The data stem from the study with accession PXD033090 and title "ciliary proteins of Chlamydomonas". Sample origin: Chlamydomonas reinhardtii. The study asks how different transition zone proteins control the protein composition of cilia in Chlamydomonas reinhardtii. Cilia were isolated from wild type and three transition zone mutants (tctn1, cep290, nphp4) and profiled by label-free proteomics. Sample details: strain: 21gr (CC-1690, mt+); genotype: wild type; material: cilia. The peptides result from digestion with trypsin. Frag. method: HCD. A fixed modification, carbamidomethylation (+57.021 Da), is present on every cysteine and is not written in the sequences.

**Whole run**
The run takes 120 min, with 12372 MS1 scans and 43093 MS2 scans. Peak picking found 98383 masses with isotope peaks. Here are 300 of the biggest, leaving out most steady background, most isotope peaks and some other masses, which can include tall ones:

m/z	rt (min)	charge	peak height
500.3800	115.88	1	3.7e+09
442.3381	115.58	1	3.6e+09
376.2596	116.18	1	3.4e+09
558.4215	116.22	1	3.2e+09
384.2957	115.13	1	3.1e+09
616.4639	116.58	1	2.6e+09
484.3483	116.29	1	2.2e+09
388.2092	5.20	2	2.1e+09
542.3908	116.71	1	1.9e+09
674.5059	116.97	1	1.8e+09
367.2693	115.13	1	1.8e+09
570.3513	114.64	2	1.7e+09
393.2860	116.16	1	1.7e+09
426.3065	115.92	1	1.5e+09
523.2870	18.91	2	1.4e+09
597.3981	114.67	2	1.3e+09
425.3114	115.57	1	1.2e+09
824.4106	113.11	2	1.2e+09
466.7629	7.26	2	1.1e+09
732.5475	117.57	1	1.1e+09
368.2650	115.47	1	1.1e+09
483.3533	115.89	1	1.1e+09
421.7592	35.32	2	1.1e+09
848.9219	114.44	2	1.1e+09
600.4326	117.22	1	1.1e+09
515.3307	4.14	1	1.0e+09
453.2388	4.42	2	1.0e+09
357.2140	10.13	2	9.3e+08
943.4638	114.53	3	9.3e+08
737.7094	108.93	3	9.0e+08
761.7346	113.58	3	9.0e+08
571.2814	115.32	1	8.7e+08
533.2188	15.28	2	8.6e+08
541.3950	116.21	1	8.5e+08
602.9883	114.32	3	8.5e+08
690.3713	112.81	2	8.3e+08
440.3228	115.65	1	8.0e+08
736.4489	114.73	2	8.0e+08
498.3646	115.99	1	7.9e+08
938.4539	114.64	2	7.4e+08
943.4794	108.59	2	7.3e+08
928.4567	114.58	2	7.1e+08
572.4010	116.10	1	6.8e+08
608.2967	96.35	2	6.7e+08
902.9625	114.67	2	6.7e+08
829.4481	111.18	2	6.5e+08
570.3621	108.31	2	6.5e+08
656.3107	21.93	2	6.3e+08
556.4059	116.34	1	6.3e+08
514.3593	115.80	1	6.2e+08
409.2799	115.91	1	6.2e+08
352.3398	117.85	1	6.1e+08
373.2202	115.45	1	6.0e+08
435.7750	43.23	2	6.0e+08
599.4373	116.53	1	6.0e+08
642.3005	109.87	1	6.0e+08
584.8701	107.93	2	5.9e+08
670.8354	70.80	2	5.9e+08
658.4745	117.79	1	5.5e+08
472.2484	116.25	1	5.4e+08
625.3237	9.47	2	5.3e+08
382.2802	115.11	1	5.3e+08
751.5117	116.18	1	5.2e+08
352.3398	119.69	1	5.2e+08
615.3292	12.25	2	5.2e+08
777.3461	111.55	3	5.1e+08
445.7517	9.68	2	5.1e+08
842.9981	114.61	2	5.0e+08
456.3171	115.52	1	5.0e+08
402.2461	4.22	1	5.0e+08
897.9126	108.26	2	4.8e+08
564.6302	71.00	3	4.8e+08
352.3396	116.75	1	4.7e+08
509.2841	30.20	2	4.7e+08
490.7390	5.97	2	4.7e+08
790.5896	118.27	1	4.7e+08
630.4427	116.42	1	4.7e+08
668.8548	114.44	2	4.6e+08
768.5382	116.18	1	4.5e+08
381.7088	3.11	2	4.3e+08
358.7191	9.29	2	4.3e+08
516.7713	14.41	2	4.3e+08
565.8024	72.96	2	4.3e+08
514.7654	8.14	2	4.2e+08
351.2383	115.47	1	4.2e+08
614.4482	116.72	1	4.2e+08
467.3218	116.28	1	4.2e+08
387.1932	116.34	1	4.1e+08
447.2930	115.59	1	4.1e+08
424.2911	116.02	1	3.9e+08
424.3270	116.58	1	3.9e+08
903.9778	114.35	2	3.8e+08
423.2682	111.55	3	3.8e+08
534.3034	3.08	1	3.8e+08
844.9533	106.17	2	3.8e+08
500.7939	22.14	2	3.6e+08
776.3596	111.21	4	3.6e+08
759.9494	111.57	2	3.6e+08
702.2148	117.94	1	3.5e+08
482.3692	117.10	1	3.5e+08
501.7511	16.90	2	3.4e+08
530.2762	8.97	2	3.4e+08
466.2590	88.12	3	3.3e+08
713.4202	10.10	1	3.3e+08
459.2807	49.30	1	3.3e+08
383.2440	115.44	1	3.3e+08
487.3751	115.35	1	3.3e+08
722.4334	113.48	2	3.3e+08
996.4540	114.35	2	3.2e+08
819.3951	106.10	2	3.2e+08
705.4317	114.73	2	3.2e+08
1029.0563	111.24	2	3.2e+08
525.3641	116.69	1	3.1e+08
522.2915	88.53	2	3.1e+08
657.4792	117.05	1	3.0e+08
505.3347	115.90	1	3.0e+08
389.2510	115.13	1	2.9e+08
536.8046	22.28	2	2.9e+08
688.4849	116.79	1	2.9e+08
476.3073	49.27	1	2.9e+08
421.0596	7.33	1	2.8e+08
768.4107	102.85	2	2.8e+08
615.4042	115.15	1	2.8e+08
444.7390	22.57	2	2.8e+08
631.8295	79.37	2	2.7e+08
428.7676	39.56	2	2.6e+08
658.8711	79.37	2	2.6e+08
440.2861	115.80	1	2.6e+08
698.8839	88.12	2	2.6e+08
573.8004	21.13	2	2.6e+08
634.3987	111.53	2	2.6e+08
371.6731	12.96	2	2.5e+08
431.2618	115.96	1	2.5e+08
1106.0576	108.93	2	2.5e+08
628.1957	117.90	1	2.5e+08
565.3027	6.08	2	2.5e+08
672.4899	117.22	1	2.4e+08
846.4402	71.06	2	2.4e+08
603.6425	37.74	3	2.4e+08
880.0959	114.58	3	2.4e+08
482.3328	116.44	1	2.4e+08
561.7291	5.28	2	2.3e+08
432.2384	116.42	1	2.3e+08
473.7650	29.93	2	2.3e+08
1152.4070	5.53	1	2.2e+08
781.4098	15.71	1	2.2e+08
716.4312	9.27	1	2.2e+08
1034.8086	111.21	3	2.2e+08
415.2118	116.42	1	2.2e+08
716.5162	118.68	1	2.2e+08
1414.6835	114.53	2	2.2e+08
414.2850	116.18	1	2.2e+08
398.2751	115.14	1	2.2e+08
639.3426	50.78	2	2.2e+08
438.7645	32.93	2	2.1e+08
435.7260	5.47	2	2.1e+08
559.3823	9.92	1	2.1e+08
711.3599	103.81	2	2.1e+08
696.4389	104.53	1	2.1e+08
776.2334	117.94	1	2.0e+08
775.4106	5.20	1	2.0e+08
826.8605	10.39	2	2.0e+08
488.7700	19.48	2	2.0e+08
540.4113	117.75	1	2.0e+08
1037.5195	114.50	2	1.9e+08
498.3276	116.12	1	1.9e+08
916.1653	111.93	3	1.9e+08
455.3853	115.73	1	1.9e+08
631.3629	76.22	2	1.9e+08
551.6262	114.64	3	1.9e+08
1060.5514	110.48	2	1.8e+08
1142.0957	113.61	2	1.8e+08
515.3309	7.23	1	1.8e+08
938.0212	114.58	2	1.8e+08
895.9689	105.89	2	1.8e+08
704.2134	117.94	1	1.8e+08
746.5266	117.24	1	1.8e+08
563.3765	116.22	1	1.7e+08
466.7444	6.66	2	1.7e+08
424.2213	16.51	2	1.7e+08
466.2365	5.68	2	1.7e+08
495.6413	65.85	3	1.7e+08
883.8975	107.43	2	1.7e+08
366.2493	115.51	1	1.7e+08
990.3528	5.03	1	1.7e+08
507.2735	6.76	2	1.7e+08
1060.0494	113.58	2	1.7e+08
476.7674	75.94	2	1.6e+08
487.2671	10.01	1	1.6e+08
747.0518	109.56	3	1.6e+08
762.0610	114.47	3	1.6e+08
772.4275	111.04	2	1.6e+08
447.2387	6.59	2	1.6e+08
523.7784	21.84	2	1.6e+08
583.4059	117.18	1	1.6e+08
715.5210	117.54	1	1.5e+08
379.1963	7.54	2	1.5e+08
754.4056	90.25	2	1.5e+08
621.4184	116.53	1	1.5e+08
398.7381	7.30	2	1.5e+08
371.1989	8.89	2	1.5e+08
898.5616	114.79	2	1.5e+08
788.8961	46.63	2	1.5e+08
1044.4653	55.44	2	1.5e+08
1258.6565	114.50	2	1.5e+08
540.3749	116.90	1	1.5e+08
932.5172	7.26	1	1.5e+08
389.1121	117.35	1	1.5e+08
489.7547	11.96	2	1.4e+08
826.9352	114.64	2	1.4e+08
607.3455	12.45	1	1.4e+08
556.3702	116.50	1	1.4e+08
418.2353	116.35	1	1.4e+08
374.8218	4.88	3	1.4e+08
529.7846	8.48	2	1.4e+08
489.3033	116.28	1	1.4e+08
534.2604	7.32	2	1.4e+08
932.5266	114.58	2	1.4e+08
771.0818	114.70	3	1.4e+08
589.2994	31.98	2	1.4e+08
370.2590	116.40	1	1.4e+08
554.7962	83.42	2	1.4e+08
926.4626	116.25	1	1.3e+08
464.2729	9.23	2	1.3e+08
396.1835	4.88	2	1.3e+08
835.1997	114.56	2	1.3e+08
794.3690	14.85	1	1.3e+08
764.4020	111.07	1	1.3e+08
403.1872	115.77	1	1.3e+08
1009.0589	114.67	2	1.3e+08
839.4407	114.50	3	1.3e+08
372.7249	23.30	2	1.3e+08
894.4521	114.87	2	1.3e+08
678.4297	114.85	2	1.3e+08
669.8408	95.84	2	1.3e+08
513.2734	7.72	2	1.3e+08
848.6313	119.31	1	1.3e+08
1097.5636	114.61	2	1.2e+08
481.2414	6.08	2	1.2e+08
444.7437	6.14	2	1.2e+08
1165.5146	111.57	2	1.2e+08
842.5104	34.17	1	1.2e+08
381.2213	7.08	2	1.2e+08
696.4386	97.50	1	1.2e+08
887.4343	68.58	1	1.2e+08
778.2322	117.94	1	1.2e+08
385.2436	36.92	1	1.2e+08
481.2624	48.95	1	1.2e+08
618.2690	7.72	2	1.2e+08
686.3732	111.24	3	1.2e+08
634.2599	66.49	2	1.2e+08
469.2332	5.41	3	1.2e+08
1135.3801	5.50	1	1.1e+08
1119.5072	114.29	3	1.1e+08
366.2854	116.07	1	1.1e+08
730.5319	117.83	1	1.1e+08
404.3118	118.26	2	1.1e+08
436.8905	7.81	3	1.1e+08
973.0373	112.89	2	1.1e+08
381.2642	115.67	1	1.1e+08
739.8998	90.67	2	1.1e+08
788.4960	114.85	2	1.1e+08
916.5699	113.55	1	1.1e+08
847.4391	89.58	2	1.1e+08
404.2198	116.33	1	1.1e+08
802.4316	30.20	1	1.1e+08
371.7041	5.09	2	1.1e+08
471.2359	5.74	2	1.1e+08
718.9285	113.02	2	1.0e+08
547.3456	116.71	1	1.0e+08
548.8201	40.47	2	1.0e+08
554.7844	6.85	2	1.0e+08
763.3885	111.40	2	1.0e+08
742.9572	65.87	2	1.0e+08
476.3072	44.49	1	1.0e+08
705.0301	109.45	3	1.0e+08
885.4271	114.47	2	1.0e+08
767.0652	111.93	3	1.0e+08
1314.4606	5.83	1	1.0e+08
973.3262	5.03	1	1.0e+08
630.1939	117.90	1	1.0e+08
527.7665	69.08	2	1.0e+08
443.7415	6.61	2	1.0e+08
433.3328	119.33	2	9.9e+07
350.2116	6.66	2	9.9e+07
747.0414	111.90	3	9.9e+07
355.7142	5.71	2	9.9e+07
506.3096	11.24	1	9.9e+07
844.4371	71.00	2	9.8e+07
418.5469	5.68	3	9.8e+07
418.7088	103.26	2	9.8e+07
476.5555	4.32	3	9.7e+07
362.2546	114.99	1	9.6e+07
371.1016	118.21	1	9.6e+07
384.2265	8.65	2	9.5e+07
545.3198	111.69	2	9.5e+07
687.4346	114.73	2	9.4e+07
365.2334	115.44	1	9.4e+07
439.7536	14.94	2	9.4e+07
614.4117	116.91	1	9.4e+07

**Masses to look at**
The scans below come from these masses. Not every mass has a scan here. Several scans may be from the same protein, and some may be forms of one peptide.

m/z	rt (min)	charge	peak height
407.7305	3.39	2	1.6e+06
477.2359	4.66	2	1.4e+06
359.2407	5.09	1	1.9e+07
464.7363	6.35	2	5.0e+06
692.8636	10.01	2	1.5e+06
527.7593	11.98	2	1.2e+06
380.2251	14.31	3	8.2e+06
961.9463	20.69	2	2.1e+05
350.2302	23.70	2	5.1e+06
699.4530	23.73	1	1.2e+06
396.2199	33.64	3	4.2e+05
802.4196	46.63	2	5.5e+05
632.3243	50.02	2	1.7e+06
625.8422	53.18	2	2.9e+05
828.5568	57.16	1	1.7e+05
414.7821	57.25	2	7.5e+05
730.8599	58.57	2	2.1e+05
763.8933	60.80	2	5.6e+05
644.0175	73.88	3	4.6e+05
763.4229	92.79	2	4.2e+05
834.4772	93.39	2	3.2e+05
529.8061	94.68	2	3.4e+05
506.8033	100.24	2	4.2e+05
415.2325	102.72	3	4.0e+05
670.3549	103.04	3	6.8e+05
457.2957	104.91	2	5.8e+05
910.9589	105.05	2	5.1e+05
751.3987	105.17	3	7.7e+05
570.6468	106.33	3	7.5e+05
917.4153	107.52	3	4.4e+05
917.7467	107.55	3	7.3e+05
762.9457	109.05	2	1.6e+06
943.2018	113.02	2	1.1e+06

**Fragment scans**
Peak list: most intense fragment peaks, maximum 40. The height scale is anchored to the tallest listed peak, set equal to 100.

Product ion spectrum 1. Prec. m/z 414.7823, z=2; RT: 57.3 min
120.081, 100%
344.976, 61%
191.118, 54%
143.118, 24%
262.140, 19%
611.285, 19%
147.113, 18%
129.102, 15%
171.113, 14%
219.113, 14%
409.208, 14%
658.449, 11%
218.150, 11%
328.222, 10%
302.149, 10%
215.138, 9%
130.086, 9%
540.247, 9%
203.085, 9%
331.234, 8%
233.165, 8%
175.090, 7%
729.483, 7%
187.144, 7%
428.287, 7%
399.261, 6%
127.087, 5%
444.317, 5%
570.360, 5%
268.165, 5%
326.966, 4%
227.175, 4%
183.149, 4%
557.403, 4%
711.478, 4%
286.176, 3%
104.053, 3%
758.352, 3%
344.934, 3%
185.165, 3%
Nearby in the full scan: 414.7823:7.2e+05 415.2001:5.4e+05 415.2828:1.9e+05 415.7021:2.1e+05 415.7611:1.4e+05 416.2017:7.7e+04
Fragment matches: 147.113 is y1+; 218.150 is y2+; 331.234 is y3+; 444.317 is y4+; 557.403 is y5+; 658.449 is y6+; 729.483 is y7+; 171.113 is b2+; 129.102 is y1-H2O+; 130.086 is y1-NH3+; 711.478 is y7-H2O+; 143.118 is a2+; 268.165 is int(ATL-H2O); 286.176 is int(ATL); 328.222 is int(TLL); 399.261 is int(ATLL)
Peptide: VATLLLAK, confident, 99%
Probably co-isolated: AFAMFDK, 2+, precursor 415.20. Ions: 219.113 is b2+; 262.140 is y2+; 409.208 is y3+; 540.247 is y4+; 611.285 is y5+; 758.352 is y6+

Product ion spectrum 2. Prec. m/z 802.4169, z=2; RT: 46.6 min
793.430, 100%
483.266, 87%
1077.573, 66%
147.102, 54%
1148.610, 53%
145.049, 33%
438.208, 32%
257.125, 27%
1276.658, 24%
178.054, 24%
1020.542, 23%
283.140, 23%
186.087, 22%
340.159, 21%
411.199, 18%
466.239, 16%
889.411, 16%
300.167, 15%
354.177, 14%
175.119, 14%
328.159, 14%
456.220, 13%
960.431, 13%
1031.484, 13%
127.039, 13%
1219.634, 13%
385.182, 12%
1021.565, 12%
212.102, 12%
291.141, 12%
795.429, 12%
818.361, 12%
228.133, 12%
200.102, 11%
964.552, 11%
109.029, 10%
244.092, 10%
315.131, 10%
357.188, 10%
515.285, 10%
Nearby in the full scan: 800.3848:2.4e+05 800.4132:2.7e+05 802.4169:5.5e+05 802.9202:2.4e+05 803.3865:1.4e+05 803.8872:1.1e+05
Fragment matches: 175.119 is y1+; 483.266 is y5+; 793.430 is y9+; 1020.542 is y12+; 1077.573 is y13+; 1148.610 is y14+; 1219.634 is y15+; 1276.658 is y16+; 186.087 is b3+; 257.125 is b4+; 328.159 is b5+; 385.182 is b6+; 456.220 is b7+; 466.239 is y5-NH3+; 438.208 is b7-H2O+; 300.167 is a5+; 357.188 is a6+; 200.102 is int(GAA); 212.102 is int(PGG); 228.133 is int(GGL)
Peptide: GGAAAGAAGGGLPAAAPPGGR, confident, 99%

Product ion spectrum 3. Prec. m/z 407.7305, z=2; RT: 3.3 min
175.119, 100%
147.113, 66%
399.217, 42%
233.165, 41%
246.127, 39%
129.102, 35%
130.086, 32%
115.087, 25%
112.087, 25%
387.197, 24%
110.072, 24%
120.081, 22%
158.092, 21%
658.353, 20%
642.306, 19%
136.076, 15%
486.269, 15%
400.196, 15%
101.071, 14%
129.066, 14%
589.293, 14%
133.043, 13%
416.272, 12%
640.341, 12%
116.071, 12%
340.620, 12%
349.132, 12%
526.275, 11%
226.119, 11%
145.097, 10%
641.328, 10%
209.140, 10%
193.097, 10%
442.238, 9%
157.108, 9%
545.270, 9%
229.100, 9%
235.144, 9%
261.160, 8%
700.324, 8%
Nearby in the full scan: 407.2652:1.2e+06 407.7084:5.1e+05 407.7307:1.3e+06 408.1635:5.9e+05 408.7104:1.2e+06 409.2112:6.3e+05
Fragment matches: 175.119 is y1+; 545.270 is y5+; 658.353 is y6+; 486.269 is b4+; 640.341 is b6+; 157.108 is y1-H2O+; 158.092 is y1-NH3+; 641.328 is y6-NH3+; 399.217 is precursor-NH3++; 112.087 is immonium R-NH3
Peptide: RLESPGR, probable, 95%

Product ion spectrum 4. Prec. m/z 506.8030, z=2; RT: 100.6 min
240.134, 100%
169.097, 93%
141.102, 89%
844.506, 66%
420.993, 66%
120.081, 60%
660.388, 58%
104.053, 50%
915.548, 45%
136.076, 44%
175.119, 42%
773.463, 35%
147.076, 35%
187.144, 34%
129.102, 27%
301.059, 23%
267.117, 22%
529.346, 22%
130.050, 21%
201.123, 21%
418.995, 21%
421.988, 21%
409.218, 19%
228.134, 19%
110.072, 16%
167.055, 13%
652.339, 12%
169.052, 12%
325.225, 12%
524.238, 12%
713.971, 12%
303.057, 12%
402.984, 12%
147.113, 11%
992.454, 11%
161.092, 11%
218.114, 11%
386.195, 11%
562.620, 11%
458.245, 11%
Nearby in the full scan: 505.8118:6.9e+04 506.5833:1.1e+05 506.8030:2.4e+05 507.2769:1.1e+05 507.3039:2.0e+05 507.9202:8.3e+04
Fragment matches: 175.119 is y1+; 529.346 is y5+; 660.388 is y6+; 773.463 is y7+; 844.506 is y8+; 915.548 is y9+; 169.097 is b2+; 240.134 is b3+; 141.102 is a2+; 104.053 is immonium M
Peptide: PAALMAALVR, confident, 99%

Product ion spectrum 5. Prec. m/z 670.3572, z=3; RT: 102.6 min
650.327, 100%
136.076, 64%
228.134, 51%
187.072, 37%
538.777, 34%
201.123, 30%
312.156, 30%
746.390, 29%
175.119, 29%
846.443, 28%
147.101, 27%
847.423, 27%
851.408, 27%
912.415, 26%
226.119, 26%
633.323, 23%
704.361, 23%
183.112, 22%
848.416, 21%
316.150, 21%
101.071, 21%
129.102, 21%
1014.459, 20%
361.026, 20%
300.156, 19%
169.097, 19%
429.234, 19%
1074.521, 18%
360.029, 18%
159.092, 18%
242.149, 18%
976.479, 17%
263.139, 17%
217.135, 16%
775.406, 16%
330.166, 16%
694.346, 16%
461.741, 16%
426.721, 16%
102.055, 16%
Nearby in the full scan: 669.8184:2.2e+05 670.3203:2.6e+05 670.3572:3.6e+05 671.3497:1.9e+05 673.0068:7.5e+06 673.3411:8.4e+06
Fragment matches: 175.119 is y1+; 746.390 is y6+; 650.327 is y11++; 201.123 is b2+; 330.166 is b3+; 429.234 is b4+; 183.112 is b2-H2O+; 312.156 is b3-H2O+; 316.150 is int(SEV); 101.071 is immonium Q; 102.055 is immonium E; 136.076 is immonium Y
Peptide: LSEVLPAPQDNVHYSALR, probable, 90%

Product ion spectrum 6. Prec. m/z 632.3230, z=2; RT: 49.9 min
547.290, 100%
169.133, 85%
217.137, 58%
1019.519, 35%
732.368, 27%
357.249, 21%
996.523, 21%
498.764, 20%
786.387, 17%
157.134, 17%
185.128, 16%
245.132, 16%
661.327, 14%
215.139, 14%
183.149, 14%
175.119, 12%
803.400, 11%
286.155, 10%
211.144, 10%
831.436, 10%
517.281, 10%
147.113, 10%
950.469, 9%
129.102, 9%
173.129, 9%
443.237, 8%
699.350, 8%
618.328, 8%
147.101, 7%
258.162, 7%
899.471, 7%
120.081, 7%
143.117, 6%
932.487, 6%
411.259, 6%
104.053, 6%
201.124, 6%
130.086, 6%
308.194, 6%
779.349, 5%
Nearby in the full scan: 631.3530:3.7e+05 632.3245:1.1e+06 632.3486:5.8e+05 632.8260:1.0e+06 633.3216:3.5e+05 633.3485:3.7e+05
Fragment matches: 147.113 is y1+; 357.249 is y3+; 517.281 is y4+; 618.328 is y5+; 732.368 is y6+; 831.436 is y7+; 932.487 is y8+; 1019.519 is y9+; 245.132 is b2+; 129.102 is y1-H2O+; 130.086 is y1-NH3+; 217.137 is a2+; 104.053 is immonium M
Peptide: LMSTVNTCPIK, probable, 90%
Probably co-isolated: GLPPLSGQAPGGGR, 2+, precursor 632.35. Ions: 175.119 is y1+; 443.237 is y5+; 699.350 is y8+; 786.387 is y9+; 899.471 is y10+; 996.523 is y11+

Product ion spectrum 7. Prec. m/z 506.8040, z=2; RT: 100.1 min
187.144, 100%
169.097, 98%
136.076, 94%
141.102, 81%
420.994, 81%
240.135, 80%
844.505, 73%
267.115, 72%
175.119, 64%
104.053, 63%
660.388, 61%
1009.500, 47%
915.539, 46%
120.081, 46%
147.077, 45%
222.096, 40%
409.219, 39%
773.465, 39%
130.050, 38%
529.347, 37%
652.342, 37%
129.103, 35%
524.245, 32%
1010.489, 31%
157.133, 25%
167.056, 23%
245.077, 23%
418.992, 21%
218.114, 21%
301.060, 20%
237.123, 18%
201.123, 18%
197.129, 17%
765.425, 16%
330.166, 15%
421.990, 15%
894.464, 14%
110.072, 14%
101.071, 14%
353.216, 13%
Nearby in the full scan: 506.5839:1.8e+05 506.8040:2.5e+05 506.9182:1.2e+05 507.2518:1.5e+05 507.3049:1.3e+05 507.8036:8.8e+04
Same precursor as scan 4. The peaks in common include scan 4's b2+, b3+, y1+, y5+, y6+, y7+, y8+ and y9+.
Fragment matches: 175.119 is y1+; 529.347 is y5+; 660.388 is y6+; 773.465 is y7+; 844.505 is y8+; 915.539 is y9+; 169.097 is b2+; 240.135 is b3+; 353.216 is b4+; 141.102 is a2+; 104.053 is immonium M
Peptide: PAALMAALVR, confident, 99%

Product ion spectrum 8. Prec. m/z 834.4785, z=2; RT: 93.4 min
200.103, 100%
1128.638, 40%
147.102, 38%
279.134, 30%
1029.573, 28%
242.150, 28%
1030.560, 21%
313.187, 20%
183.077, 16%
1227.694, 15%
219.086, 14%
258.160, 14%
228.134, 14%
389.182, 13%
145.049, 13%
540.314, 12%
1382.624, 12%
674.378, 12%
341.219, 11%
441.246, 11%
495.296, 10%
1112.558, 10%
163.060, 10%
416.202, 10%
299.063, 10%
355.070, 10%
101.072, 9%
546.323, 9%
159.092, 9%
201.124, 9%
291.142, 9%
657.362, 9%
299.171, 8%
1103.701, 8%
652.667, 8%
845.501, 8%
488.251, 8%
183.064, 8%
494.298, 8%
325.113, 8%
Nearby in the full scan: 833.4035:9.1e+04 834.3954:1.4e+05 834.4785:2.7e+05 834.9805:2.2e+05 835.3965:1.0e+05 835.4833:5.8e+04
Fragment matches: 546.323 is y5+; 674.378 is y6+; 1029.573 is y10+; 1128.638 is y11+; 1227.694 is y12+; 200.103 is b2+; 313.187 is b3+; 441.246 is b4+; 540.314 is b5+; 201.124 is y2-NH3+; 657.362 is y6-NH3+; 183.077 is b2-NH3+; 228.134 is int(QV); 242.150 is int(QI); 299.171 is int(QAV); 341.219 is int(IQV); 101.072 is immonium Q
Peptide: AQIQVVGQAVQTNLAK, probable, 90%

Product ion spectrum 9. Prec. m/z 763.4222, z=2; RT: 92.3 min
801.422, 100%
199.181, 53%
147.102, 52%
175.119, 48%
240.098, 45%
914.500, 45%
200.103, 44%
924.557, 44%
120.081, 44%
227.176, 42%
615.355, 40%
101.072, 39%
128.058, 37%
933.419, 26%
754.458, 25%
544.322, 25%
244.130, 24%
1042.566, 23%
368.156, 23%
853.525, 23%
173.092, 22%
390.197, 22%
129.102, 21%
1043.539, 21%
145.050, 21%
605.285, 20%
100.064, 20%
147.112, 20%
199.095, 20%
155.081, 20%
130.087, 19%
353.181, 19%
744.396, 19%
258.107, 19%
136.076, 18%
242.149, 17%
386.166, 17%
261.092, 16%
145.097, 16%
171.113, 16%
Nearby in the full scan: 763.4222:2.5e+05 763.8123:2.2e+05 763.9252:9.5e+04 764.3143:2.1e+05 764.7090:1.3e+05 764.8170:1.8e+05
Fragment matches: 175.119 is y1+; 544.322 is y5+; 615.355 is y6+; 744.396 is y7+; 801.422 is y8+; 914.500 is y9+; 1042.566 is y10+; 227.176 is b2+; 199.181 is a2+; 200.103 is int(AGA); 240.098 is int(GEA-H2O); 258.107 is int(GEA); 368.156 is int(EQQ-H2O); 386.166 is int(EQQ); 101.072 is immonium Q
Peptide: LLEQQLGEAGAQLR, confident, 99%

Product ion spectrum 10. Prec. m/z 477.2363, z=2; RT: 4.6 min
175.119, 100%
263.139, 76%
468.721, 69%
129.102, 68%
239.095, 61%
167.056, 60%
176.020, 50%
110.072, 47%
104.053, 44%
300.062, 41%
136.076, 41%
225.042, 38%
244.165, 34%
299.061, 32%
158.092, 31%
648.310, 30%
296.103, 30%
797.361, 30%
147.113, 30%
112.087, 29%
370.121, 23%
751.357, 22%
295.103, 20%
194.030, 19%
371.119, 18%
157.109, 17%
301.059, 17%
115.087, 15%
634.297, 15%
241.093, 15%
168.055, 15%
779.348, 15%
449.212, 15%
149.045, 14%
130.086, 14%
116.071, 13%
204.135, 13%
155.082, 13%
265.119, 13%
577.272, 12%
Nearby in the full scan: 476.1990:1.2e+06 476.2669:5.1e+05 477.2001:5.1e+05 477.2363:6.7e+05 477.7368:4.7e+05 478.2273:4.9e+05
Fragment matches: 175.119 is y1+; 634.297 is y5+; 797.361 is y6+; 449.212 is b3+; 577.272 is b4+; 648.310 is b5+; 779.348 is b6+; 157.109 is y1-H2O+; 158.092 is y1-NH3+; 751.357 is a6+; 468.721 is precursor-NH3++; 104.053 is immonium M; 112.087 is immonium R-NH3; 136.076 is immonium Y
Peptide: RYEQAMR, confident, 99%

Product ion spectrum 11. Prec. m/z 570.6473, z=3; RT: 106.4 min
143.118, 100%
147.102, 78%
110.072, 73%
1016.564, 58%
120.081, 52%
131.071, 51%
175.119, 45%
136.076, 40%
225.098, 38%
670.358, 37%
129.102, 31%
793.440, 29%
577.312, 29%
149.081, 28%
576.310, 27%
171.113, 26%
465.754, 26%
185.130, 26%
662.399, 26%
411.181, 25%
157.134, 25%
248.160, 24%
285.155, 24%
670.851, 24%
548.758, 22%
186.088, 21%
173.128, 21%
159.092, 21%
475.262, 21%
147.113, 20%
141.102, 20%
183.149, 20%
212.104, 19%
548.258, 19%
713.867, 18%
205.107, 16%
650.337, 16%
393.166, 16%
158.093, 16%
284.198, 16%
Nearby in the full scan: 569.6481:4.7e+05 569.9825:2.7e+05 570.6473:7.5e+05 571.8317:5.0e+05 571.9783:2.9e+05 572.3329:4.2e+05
Fragment matches: 147.113 is y1+; 248.160 is y2+; 650.337 is y6+; 1016.564 is y10+; 577.312 is y11++; 713.867 is y13++; 171.113 is b2+; 284.198 is b3+; 129.102 is y1-H2O+; 143.118 is a2+; 393.166 is int(WSH-H2O); 411.181 is int(WSH); 110.072 is immonium H; 159.092 is immonium W
Peptide: GLIWSHPGLVDSTVTK, probable, 90%

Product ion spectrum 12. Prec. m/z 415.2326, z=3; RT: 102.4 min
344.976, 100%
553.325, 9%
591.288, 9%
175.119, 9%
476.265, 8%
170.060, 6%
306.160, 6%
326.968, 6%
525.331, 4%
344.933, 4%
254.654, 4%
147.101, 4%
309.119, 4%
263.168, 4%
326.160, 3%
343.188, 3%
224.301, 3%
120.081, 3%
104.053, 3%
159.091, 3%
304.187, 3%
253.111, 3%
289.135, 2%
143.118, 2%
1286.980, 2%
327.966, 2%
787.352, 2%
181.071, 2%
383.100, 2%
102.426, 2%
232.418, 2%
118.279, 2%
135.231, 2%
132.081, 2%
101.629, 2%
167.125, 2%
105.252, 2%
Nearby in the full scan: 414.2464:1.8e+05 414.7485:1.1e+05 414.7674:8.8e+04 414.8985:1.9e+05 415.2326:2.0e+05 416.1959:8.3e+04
Fragment matches: 175.119 is y1+; 306.160 is y2+; 476.265 is y4+; 591.288 is y5+; 343.188 is b2+; 553.325 is b4+; 289.135 is y2-NH3+; 326.160 is b2-NH3+; 525.331 is a4+; 104.053 is immonium M; 159.091 is immonium W
Peptide: WRPLVDGLMR via the M+1 peak, confident, 99%

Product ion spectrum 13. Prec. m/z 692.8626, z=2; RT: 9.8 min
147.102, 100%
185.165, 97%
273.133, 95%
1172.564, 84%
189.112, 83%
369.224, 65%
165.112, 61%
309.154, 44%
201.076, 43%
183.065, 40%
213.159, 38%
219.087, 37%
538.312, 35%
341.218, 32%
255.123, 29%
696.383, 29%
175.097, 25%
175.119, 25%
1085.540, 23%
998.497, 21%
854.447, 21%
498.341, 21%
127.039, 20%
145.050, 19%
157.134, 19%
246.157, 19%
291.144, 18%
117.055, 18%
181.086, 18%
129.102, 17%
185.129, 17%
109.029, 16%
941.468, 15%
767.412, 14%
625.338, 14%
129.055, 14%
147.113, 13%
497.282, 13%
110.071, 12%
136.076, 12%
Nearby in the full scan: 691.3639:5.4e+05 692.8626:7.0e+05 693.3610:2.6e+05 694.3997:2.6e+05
Fragment matches: 175.119 is y1+; 369.224 is y3+; 497.282 is y4+; 625.338 is y5+; 696.383 is y6+; 767.412 is y7+; 854.447 is y8+; 941.468 is y9+; 998.497 is y10+; 1085.540 is y11+; 1172.564 is y12+; 213.159 is b2+; 185.165 is a2+
Peptide: VISSGSSAAQQPPR, confident, 99%

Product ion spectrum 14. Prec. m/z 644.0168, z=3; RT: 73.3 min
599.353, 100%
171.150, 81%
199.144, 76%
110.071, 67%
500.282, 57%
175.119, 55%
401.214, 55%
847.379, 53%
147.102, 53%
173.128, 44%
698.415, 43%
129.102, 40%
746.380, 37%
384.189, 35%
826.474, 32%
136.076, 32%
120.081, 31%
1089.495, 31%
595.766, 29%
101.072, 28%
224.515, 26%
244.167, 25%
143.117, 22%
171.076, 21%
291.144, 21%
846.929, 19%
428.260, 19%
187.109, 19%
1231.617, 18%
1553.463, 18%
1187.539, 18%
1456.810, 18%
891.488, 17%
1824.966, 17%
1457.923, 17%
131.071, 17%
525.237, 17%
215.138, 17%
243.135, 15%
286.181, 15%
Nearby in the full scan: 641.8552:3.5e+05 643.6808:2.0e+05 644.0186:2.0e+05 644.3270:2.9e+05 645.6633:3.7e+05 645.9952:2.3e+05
Fragment matches: 175.119 is y1+; 401.214 is y3+; 500.282 is y4+; 599.353 is y5+; 698.415 is y6+; 826.474 is y8+; 1231.617 is b16+; 384.189 is y3-NH3+; 110.071 is immonium H
Peptide: GSGVLVHGGPGGGAGAVVVPER via the M+1 peak, probable, 90%

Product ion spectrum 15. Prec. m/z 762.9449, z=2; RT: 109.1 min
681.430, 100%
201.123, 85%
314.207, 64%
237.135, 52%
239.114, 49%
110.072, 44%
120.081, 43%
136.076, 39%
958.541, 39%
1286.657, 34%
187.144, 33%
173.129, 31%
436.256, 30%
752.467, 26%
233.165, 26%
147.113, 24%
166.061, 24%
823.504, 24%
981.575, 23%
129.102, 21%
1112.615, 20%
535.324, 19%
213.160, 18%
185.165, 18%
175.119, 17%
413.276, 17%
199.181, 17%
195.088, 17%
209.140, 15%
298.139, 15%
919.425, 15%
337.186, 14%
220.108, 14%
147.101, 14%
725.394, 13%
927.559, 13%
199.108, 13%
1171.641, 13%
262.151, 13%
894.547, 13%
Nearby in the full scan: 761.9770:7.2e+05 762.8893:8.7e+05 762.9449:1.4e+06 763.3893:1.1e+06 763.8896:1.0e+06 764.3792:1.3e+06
Fragment matches: 147.113 is y1+; 681.430 is y7+; 752.467 is y8+; 823.504 is y9+; 894.547 is y10+; 981.575 is y11+; 1112.615 is y12+; 201.123 is b2+; 314.207 is b3+; 413.276 is b4+; 129.102 is y1-H2O+; 173.129 is a2+; 337.186 is int(AAPP); 436.256 is int(PPAAV); 535.324 is int(PPAAVV)
Peptide: TVLVMSAAAPPAAVVK, confident, 99%

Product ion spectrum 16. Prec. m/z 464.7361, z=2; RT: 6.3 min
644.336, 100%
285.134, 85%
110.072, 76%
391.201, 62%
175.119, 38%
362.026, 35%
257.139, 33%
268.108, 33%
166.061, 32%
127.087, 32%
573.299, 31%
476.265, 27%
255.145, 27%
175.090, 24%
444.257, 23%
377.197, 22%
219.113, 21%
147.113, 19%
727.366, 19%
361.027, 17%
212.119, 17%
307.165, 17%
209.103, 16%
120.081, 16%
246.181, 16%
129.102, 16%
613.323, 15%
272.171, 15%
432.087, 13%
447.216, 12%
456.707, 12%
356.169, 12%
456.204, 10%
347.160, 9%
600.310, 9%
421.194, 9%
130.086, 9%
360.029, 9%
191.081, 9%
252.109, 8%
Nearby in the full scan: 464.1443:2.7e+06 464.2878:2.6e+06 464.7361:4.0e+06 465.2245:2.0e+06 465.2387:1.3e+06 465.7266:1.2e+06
Fragment matches: 175.119 is y1+; 272.171 is y2+; 444.257 is y4+; 573.299 is y5+; 644.336 is y6+; 391.201 is y7++; 285.134 is b2+; 356.169 is b3+; 255.145 is y2-NH3+; 257.139 is a2+; 209.103 is int(HA); 110.072 is immonium H; 120.081 is immonium F
Peptide: FHAEATPR, confident, 99%
Probably co-isolated: AMNHVAMR, 2+, precursor 465.23. Ions: 377.197 is y3+; 476.265 is y4+; 613.323 is y5+; 727.366 is y6+

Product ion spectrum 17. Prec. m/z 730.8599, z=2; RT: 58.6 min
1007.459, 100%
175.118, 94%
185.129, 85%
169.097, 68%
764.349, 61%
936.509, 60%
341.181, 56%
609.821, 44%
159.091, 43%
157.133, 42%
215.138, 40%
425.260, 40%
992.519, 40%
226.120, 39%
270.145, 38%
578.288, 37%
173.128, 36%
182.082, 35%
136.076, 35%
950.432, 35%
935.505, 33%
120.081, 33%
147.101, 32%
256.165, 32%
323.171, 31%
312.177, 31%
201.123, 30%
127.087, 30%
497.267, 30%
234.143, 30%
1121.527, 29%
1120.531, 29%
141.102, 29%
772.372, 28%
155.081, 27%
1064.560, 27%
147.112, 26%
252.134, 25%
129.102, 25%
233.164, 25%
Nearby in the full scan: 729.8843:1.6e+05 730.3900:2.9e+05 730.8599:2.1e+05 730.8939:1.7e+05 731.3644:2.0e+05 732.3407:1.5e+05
Fragment matches: 175.118 is y1+; 578.288 is y6+; 764.349 is y8+; 950.432 is y9+; 1007.459 is y10+; 1120.531 is y11+; 169.097 is b2+; 270.145 is b3+; 341.181 is b4+; 252.134 is b3-H2O+; 323.171 is b4-H2O+; 141.102 is a2+; 157.133 is int(AL-CO); 185.129 is int(AL); 159.091 is immonium W; 1121.527 is y11+ isotope
Peptide: PATALGWGEASSTGR, confident, 99%

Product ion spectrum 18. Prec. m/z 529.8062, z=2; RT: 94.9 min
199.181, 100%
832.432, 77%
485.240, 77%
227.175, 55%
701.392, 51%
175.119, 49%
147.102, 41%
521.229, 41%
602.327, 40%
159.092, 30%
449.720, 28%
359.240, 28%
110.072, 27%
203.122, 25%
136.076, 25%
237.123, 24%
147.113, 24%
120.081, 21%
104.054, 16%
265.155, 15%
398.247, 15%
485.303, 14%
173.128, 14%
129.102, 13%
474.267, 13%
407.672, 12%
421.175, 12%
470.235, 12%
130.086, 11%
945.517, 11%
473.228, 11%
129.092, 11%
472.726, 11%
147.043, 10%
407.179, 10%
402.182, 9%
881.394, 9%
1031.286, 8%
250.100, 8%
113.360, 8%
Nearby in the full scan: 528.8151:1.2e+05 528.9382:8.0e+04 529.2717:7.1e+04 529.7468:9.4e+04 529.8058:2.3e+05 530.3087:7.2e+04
Fragment matches: 175.119 is y1+; 359.240 is y3+; 474.267 is y4+; 602.327 is y5+; 701.392 is y6+; 832.432 is y7+; 945.517 is y8+; 227.175 is b2+; 199.181 is a2+; 104.054 is immonium M
Peptide: LLMVQDALR, confident, 99%

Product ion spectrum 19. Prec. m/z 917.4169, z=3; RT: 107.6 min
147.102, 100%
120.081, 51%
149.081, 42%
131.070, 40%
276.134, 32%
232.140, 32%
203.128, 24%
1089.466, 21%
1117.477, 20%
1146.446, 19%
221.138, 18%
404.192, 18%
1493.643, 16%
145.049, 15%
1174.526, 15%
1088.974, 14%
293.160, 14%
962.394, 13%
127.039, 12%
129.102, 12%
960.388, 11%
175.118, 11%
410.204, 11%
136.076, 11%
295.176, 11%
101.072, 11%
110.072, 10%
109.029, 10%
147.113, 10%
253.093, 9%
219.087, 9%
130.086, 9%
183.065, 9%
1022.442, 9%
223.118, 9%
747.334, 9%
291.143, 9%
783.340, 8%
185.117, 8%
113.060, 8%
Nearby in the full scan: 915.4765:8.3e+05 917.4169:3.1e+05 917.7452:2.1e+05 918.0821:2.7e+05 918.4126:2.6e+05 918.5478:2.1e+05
Fragment matches: 175.118 is y1+; 232.140 is y2+; 960.388 is y11+; 1146.446 is y13+; 1493.643 is y16+; 747.334 is y16++; 962.394 is y20++; 1088.974 is y23++; 1117.477 is y24++; 276.134 is b3+; 404.192 is b4+; 783.340 is y10-NH3+; 101.072 is a2+; 110.072 is immonium H; 120.081 is immonium F; 1089.466 is y23++ isotope
Peptide: AGFQLGPGVDEDAPHLADCGGGGAGPDGR, probable, 90%

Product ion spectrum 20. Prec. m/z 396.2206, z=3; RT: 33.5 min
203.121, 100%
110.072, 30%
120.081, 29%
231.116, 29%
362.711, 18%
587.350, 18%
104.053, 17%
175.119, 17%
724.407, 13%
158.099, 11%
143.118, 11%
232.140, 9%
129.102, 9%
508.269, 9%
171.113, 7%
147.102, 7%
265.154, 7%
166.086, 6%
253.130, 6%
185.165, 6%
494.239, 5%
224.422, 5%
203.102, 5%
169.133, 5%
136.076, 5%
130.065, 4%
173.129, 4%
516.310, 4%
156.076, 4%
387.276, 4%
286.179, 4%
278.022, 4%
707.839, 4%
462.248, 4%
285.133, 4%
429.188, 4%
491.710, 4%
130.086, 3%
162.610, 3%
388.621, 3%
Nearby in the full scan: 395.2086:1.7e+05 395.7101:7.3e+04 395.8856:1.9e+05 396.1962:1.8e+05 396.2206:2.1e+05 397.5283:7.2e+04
Fragment matches: 175.119 is y1+; 387.276 is y3+; 516.310 is y4+; 587.350 is y5+; 724.407 is y6+; 362.711 is y6++; 508.269 is y9++; 171.113 is b2+; 143.118 is a2+; 429.188 is int(SGFH); 110.072 is immonium H; 120.081 is immonium F
Peptide: VASGFHAEVLR via the M+1 peak, confident, 99%

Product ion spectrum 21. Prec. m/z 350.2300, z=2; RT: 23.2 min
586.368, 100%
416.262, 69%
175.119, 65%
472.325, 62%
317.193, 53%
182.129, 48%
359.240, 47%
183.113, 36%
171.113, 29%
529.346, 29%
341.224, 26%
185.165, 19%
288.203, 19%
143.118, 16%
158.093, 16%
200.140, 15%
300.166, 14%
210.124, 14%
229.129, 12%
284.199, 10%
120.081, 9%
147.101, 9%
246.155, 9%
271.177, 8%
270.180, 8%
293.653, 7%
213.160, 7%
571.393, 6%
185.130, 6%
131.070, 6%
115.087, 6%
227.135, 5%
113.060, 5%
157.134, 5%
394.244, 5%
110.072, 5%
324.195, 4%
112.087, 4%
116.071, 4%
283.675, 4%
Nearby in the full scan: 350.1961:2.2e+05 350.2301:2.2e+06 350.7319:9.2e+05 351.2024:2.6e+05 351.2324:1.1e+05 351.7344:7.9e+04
Fragment matches: 175.119 is y1+; 246.155 is y2+; 317.193 is y3+; 416.262 is y4+; 529.346 is y5+; 586.368 is y6+; 171.113 is b2+; 284.199 is b3+; 158.093 is y1-NH3+; 229.129 is y2-NH3+; 300.166 is y3-NH3+; 143.118 is a2+; 341.224 is precursor-H2O++; 185.165 is int(LV-CO); 213.160 is int(LV); 270.180 is int(GLV); 112.087 is immonium R-NH3
Peptide: LGLVAAR, probable, 90%

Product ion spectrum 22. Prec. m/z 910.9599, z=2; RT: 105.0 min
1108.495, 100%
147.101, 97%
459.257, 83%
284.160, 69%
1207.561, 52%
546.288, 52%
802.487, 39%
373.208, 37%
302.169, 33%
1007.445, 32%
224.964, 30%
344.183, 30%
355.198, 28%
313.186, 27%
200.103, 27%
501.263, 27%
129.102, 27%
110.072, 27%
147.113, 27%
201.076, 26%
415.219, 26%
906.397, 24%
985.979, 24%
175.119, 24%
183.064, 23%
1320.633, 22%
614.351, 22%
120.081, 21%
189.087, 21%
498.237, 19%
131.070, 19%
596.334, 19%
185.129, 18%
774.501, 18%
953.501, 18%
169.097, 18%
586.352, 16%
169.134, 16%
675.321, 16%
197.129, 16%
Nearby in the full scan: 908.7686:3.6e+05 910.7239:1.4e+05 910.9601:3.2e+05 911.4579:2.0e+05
Fragment matches: 147.113 is y1+; 459.257 is y4+; 546.288 is y5+; 906.397 is y8+; 1007.445 is y9+; 1108.495 is y10+; 1207.561 is y11+; 1320.633 is y12+; 189.087 is b2+; 302.169 is b3+; 373.208 is b4+; 501.263 is b5+; 614.351 is b6+; 129.102 is y1-H2O+; 284.160 is b3-H2O+; 355.198 is b4-H2O+; 596.334 is b6-H2O+; 586.352 is a6+; 185.129 is int(LA); 200.103 is int(AQ); 313.186 is int(LAQ)
Peptide: TSLAQLVTTCAESPNTK, confident, 99%

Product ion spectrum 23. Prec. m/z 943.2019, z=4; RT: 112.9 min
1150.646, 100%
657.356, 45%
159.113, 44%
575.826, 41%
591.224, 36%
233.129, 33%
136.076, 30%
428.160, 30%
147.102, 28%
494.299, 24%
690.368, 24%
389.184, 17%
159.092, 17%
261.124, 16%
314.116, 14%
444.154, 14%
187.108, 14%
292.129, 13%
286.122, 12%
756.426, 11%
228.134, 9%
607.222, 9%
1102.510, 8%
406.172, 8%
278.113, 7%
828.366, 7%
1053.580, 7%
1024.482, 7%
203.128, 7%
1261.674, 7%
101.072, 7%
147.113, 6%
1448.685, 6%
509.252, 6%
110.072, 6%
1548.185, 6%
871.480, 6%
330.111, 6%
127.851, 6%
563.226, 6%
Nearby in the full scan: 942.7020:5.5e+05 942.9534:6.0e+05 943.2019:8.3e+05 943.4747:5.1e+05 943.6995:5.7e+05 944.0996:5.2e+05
Fragment matches: none
Peptide: none found

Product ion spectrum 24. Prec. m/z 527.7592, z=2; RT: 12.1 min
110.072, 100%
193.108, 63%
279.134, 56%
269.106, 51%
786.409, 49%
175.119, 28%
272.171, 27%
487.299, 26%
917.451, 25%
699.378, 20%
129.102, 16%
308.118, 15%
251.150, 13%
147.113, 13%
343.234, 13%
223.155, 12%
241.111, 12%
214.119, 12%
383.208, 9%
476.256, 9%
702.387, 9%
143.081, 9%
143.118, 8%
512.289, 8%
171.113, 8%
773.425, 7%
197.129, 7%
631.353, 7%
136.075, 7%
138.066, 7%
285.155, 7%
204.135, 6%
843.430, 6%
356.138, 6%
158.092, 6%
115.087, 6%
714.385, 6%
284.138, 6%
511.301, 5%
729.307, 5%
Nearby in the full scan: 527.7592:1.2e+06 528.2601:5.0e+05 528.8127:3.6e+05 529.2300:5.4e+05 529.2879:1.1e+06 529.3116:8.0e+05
Fragment matches: 175.119 is y1+; 487.299 is y5+; 699.378 is y7+; 786.409 is y8+; 917.451 is y9+; 269.106 is b2+; 356.138 is b3+; 158.092 is y1-NH3+; 241.111 is a2+; 143.118 is int(LG-CO); 171.113 is int(LG); 110.072 is immonium H
Peptide: HMSPDALGAR, confident, 99%

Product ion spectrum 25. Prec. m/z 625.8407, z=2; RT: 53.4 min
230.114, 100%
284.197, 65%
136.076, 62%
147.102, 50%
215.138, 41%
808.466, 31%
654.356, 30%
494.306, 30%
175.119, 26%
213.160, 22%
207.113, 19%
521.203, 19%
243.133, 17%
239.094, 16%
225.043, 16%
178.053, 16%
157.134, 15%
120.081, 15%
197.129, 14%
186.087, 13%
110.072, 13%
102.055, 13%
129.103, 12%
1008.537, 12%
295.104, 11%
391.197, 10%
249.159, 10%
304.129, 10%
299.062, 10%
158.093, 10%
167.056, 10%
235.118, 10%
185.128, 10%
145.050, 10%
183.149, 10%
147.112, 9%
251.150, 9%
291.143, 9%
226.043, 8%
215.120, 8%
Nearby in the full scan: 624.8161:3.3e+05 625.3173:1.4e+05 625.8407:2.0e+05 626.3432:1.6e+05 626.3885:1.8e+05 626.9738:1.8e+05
Fragment matches: 147.112 is y1+; 494.306 is y4+; 808.466 is y8+; 1008.537 is y10+; 243.133 is b2+; 129.103 is y1-H2O+; 102.055 is a1+; 215.138 is a2+; 110.072 is immonium H
Peptide: ELAEGSGLPHLK, probable, 90%

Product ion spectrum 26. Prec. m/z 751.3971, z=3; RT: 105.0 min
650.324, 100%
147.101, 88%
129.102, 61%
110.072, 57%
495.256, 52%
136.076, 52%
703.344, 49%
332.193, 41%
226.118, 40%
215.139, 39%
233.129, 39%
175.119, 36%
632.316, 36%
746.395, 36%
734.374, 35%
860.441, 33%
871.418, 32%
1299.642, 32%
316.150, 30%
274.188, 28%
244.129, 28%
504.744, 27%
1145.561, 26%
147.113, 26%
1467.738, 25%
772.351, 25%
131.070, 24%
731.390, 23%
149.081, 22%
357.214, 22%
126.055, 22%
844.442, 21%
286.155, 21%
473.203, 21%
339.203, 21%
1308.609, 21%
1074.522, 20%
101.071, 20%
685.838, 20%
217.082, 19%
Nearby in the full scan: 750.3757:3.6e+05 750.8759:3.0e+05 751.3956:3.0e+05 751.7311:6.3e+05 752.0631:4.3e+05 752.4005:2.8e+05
Compared with scan 5, this peptide measures about 243.12 Da heavier. The peaks in common include that scan's y1+, y6+ and y11++.
Fragment matches: 175.119 is y1+; 746.395 is y6+; 1074.522 is y9+; 1299.642 is y11+; 650.324 is y11++; 685.838 is y12++; 1467.738 is y13+; 734.374 is y13++; 244.129 is b2+; 357.214 is b3+; 226.118 is b2-H2O+; 339.203 is b3-H2O+; 316.150 is int(SEV); 101.071 is immonium Q; 110.072 is immonium H; 136.076 is immonium Y
Peptide: DKLSEVLPAPQDNVHYSALR, probable, 90%

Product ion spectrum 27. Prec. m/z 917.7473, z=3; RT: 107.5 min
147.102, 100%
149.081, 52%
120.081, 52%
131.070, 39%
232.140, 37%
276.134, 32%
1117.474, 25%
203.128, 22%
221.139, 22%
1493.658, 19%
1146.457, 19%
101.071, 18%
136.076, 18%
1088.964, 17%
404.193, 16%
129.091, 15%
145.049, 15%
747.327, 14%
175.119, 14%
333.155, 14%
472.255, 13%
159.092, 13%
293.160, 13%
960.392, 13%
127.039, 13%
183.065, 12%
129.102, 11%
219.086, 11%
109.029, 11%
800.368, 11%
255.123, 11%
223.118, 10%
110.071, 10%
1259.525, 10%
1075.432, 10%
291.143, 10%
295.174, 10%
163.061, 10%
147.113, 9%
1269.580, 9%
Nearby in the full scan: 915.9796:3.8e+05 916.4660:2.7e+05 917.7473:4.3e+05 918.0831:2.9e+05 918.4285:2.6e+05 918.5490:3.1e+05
Fragment matches: 175.119 is y1+; 232.140 is y2+; 800.368 is y10+; 960.392 is y11+; 1075.432 is y12+; 1146.457 is y13+; 1259.525 is y14+; 1493.658 is y16+; 747.327 is y16++; 1088.964 is y23++; 1117.474 is y24++; 276.134 is b3+; 404.193 is b4+; 101.071 is a2+; 333.155 is int(GFQ); 110.071 is immonium H; 120.081 is immonium F
Peptide: AGFQLGPGVDEDAPHLADCGGGGAGPDGR via the M+1 peak, probable, 90%

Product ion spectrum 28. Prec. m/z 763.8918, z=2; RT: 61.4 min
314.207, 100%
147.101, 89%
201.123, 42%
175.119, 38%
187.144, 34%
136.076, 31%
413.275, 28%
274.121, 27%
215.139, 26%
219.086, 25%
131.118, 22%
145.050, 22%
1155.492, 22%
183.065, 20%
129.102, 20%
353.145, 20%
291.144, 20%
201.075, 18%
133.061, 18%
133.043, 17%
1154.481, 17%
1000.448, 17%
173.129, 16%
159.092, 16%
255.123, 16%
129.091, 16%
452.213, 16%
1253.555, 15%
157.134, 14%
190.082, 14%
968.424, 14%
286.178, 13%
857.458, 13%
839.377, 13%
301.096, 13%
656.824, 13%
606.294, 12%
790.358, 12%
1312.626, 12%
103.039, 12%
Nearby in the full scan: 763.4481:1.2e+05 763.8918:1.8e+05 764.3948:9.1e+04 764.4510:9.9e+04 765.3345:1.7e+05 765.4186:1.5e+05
Fragment matches: 175.119 is y1+; 606.294 is y5+; 1000.448 is y8+; 1312.626 is y12+; 656.824 is y12++; 215.139 is b2+; 286.178 is b3+; 187.144 is a2+; 159.092 is immonium W
Peptide: TLAAAVEQHSSWAR, possible, 55%

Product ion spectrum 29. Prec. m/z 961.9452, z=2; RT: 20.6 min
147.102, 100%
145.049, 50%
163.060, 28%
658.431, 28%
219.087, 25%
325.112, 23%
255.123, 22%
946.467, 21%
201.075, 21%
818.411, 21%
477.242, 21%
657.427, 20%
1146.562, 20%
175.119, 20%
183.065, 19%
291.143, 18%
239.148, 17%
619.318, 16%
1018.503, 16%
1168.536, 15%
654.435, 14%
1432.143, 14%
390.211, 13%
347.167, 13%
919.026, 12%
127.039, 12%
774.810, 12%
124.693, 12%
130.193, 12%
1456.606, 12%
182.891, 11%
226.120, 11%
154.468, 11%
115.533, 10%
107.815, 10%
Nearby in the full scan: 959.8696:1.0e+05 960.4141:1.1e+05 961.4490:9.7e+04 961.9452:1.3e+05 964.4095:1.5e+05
Fragment matches: 175.119 is y1+; 390.211 is y4+; 477.242 is y5+; 619.318 is y7+; 818.411 is y10+; 946.467 is y11+; 226.120 is b3-H2O+
Peptide: VSGMGSGSGGGAAQGAAAASSAGR via the M+1 peak, probable, 90%

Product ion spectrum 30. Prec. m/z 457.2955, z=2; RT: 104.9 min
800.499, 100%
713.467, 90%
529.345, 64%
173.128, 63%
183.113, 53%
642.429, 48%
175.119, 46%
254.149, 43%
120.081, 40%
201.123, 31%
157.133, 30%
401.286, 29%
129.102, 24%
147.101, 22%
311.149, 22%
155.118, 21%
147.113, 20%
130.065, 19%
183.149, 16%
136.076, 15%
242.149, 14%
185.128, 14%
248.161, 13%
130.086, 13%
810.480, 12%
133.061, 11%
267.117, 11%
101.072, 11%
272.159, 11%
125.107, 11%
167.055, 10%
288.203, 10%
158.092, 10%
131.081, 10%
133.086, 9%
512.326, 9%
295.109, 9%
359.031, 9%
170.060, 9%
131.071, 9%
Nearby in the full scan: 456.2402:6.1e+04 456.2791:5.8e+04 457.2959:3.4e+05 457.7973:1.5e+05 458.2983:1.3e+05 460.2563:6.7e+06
Fragment matches: 175.119 is y1+; 288.203 is y2+; 401.286 is y3+; 529.345 is y4+; 642.429 is y5+; 713.467 is y6+; 800.499 is y7+; 201.123 is b2+; 272.159 is b3+; 158.092 is y1-NH3+; 183.113 is b2-H2O+; 254.149 is b3-H2O+; 173.128 is a2+; 157.133 is int(AL-CO); 185.128 is int(AL); 242.149 is int(LQ); 101.072 is immonium Q
Peptide: LSALQLLR, confident, 99%

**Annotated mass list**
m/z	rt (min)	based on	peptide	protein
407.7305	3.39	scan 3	RLESPGR	CFAP46
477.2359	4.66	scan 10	RYEQAMR	Dynein heavy chain (A0A2K3E6A9)
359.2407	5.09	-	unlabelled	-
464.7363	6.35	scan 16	FHAEATPR	CFAP46
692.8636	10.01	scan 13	VISSGSSAAQQPPR	Dynein heavy chain (A0A2K3E6A9)
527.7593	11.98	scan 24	HMSPDALGAR	Dynein heavy chain (A0A2K3E6A9)
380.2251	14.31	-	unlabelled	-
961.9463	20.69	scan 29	VSGMGSGSGGGAAQGAAAASSAGR via the M+1 peak	Dynein heavy chain (A0A2K3E6A9)
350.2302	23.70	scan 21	LGLVAAR	-
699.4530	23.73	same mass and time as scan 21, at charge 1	LGLVAAR	-
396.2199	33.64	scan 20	VASGFHAEVLR via the M+1 peak	Dynein heavy chain (A0A2K3E6A9)
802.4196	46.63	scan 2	GGAAAGAAGGGLPAAAPPGGR	Dynein heavy chain (A0A2K3E6A9)
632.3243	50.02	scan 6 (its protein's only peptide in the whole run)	LMSTVNTCPIK	Uncharacterized protein (A8JEF5) (rests on one peptide)
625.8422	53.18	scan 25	ELAEGSGLPHLK	Dynein heavy chain (A0A2K3E6A9)
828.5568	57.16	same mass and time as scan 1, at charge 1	VATLLLAK	CFAP46
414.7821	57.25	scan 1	VATLLLAK	CFAP46
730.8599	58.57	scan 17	PATALGWGEASSTGR	Uncharacterized protein (A0A2K3DAE9)
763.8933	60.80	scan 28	TLAAAVEQHSSWAR (uncertain)	Dynein heavy chain (A0A2K3E6A9), if the peptide is right
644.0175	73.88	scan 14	GSGVLVHGGPGGGAGAVVVPER via the M+1 peak	Dynein heavy chain (A0A2K3E6A9)
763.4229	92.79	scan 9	LLEQQLGEAGAQLR	Dynein heavy chain (A0A2K3E6A9)
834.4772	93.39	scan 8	AQIQVVGQAVQTNLAK	Dynein heavy chain (A0A2K3E6A9)
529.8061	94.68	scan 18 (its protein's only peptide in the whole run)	LLMVQDALR	Cyclic nucleotide-binding domain-containing protein (A0A2K3D5Y0) (rests on one peptide)
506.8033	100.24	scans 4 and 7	PAALMAALVR	Dynein heavy chain (A0A2K3E6A9)
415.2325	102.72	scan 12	WRPLVDGLMR via the M+1 peak	Dynein heavy chain (A0A2K3E6A9)
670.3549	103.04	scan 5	LSEVLPAPQDNVHYSALR	CFAP46
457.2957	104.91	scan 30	LSALQLLR	Uncharacterized protein (A0A2K3DAE9)
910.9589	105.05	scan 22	TSLAQLVTTCAESPNTK	Dynein heavy chain (A0A2K3E6A9)
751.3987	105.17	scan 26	DKLSEVLPAPQDNVHYSALR	CFAP46
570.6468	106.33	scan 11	GLIWSHPGLVDSTVTK	Dynein heavy chain (A0A2K3E6A9)
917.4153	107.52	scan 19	AGFQLGPGVDEDAPHLADCGGGGAGPDGR	Dynein heavy chain (A0A2K3E6A9)
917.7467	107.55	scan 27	AGFQLGPGVDEDAPHLADCGGGGAGPDGR via the M+1 peak	Dynein heavy chain (A0A2K3E6A9)
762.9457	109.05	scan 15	TVLVMSAAAPPAAVVK	CFAP46
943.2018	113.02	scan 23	unlabelled	-

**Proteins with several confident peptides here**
- Scans 1, 3, 5, 15, 16 and 26: 6 peptides of Cilia- and flagella-associated protein 46 (CFAP46, A8ICS9). These scans cover residues 1934-1941, 2203-2222, 2677-2691 and 2695-2710 of its 2784 residues.
- Scans 2, 4, 7, 8, 9, 10, 11, 12, 13, 14, 19, 20, 22, 24, 25, 27 and 29: 15 peptides of Dynein heavy chain (CHLRE_01g021950v5, A0A2K3E6A9). These scans cover residues 622-637, 924-934, 1469-1485, 1941-1954, 2503-2526, 2812-2840, 4139-4150, 4812-4825, 5016-5022, 5116-5131, 5159-5168, 5871-5880, 6859-6879, 6924-6933 and 7022-7043 of its 7388 residues. Scan 28 may belong here too.
- Scans 17 and 30: 2 peptides of Uncharacterized protein (CHLRE_10g439750v5, A0A2K3DAE9). These scans cover residues 45-59 and 1624-1631 of its 2118 residues.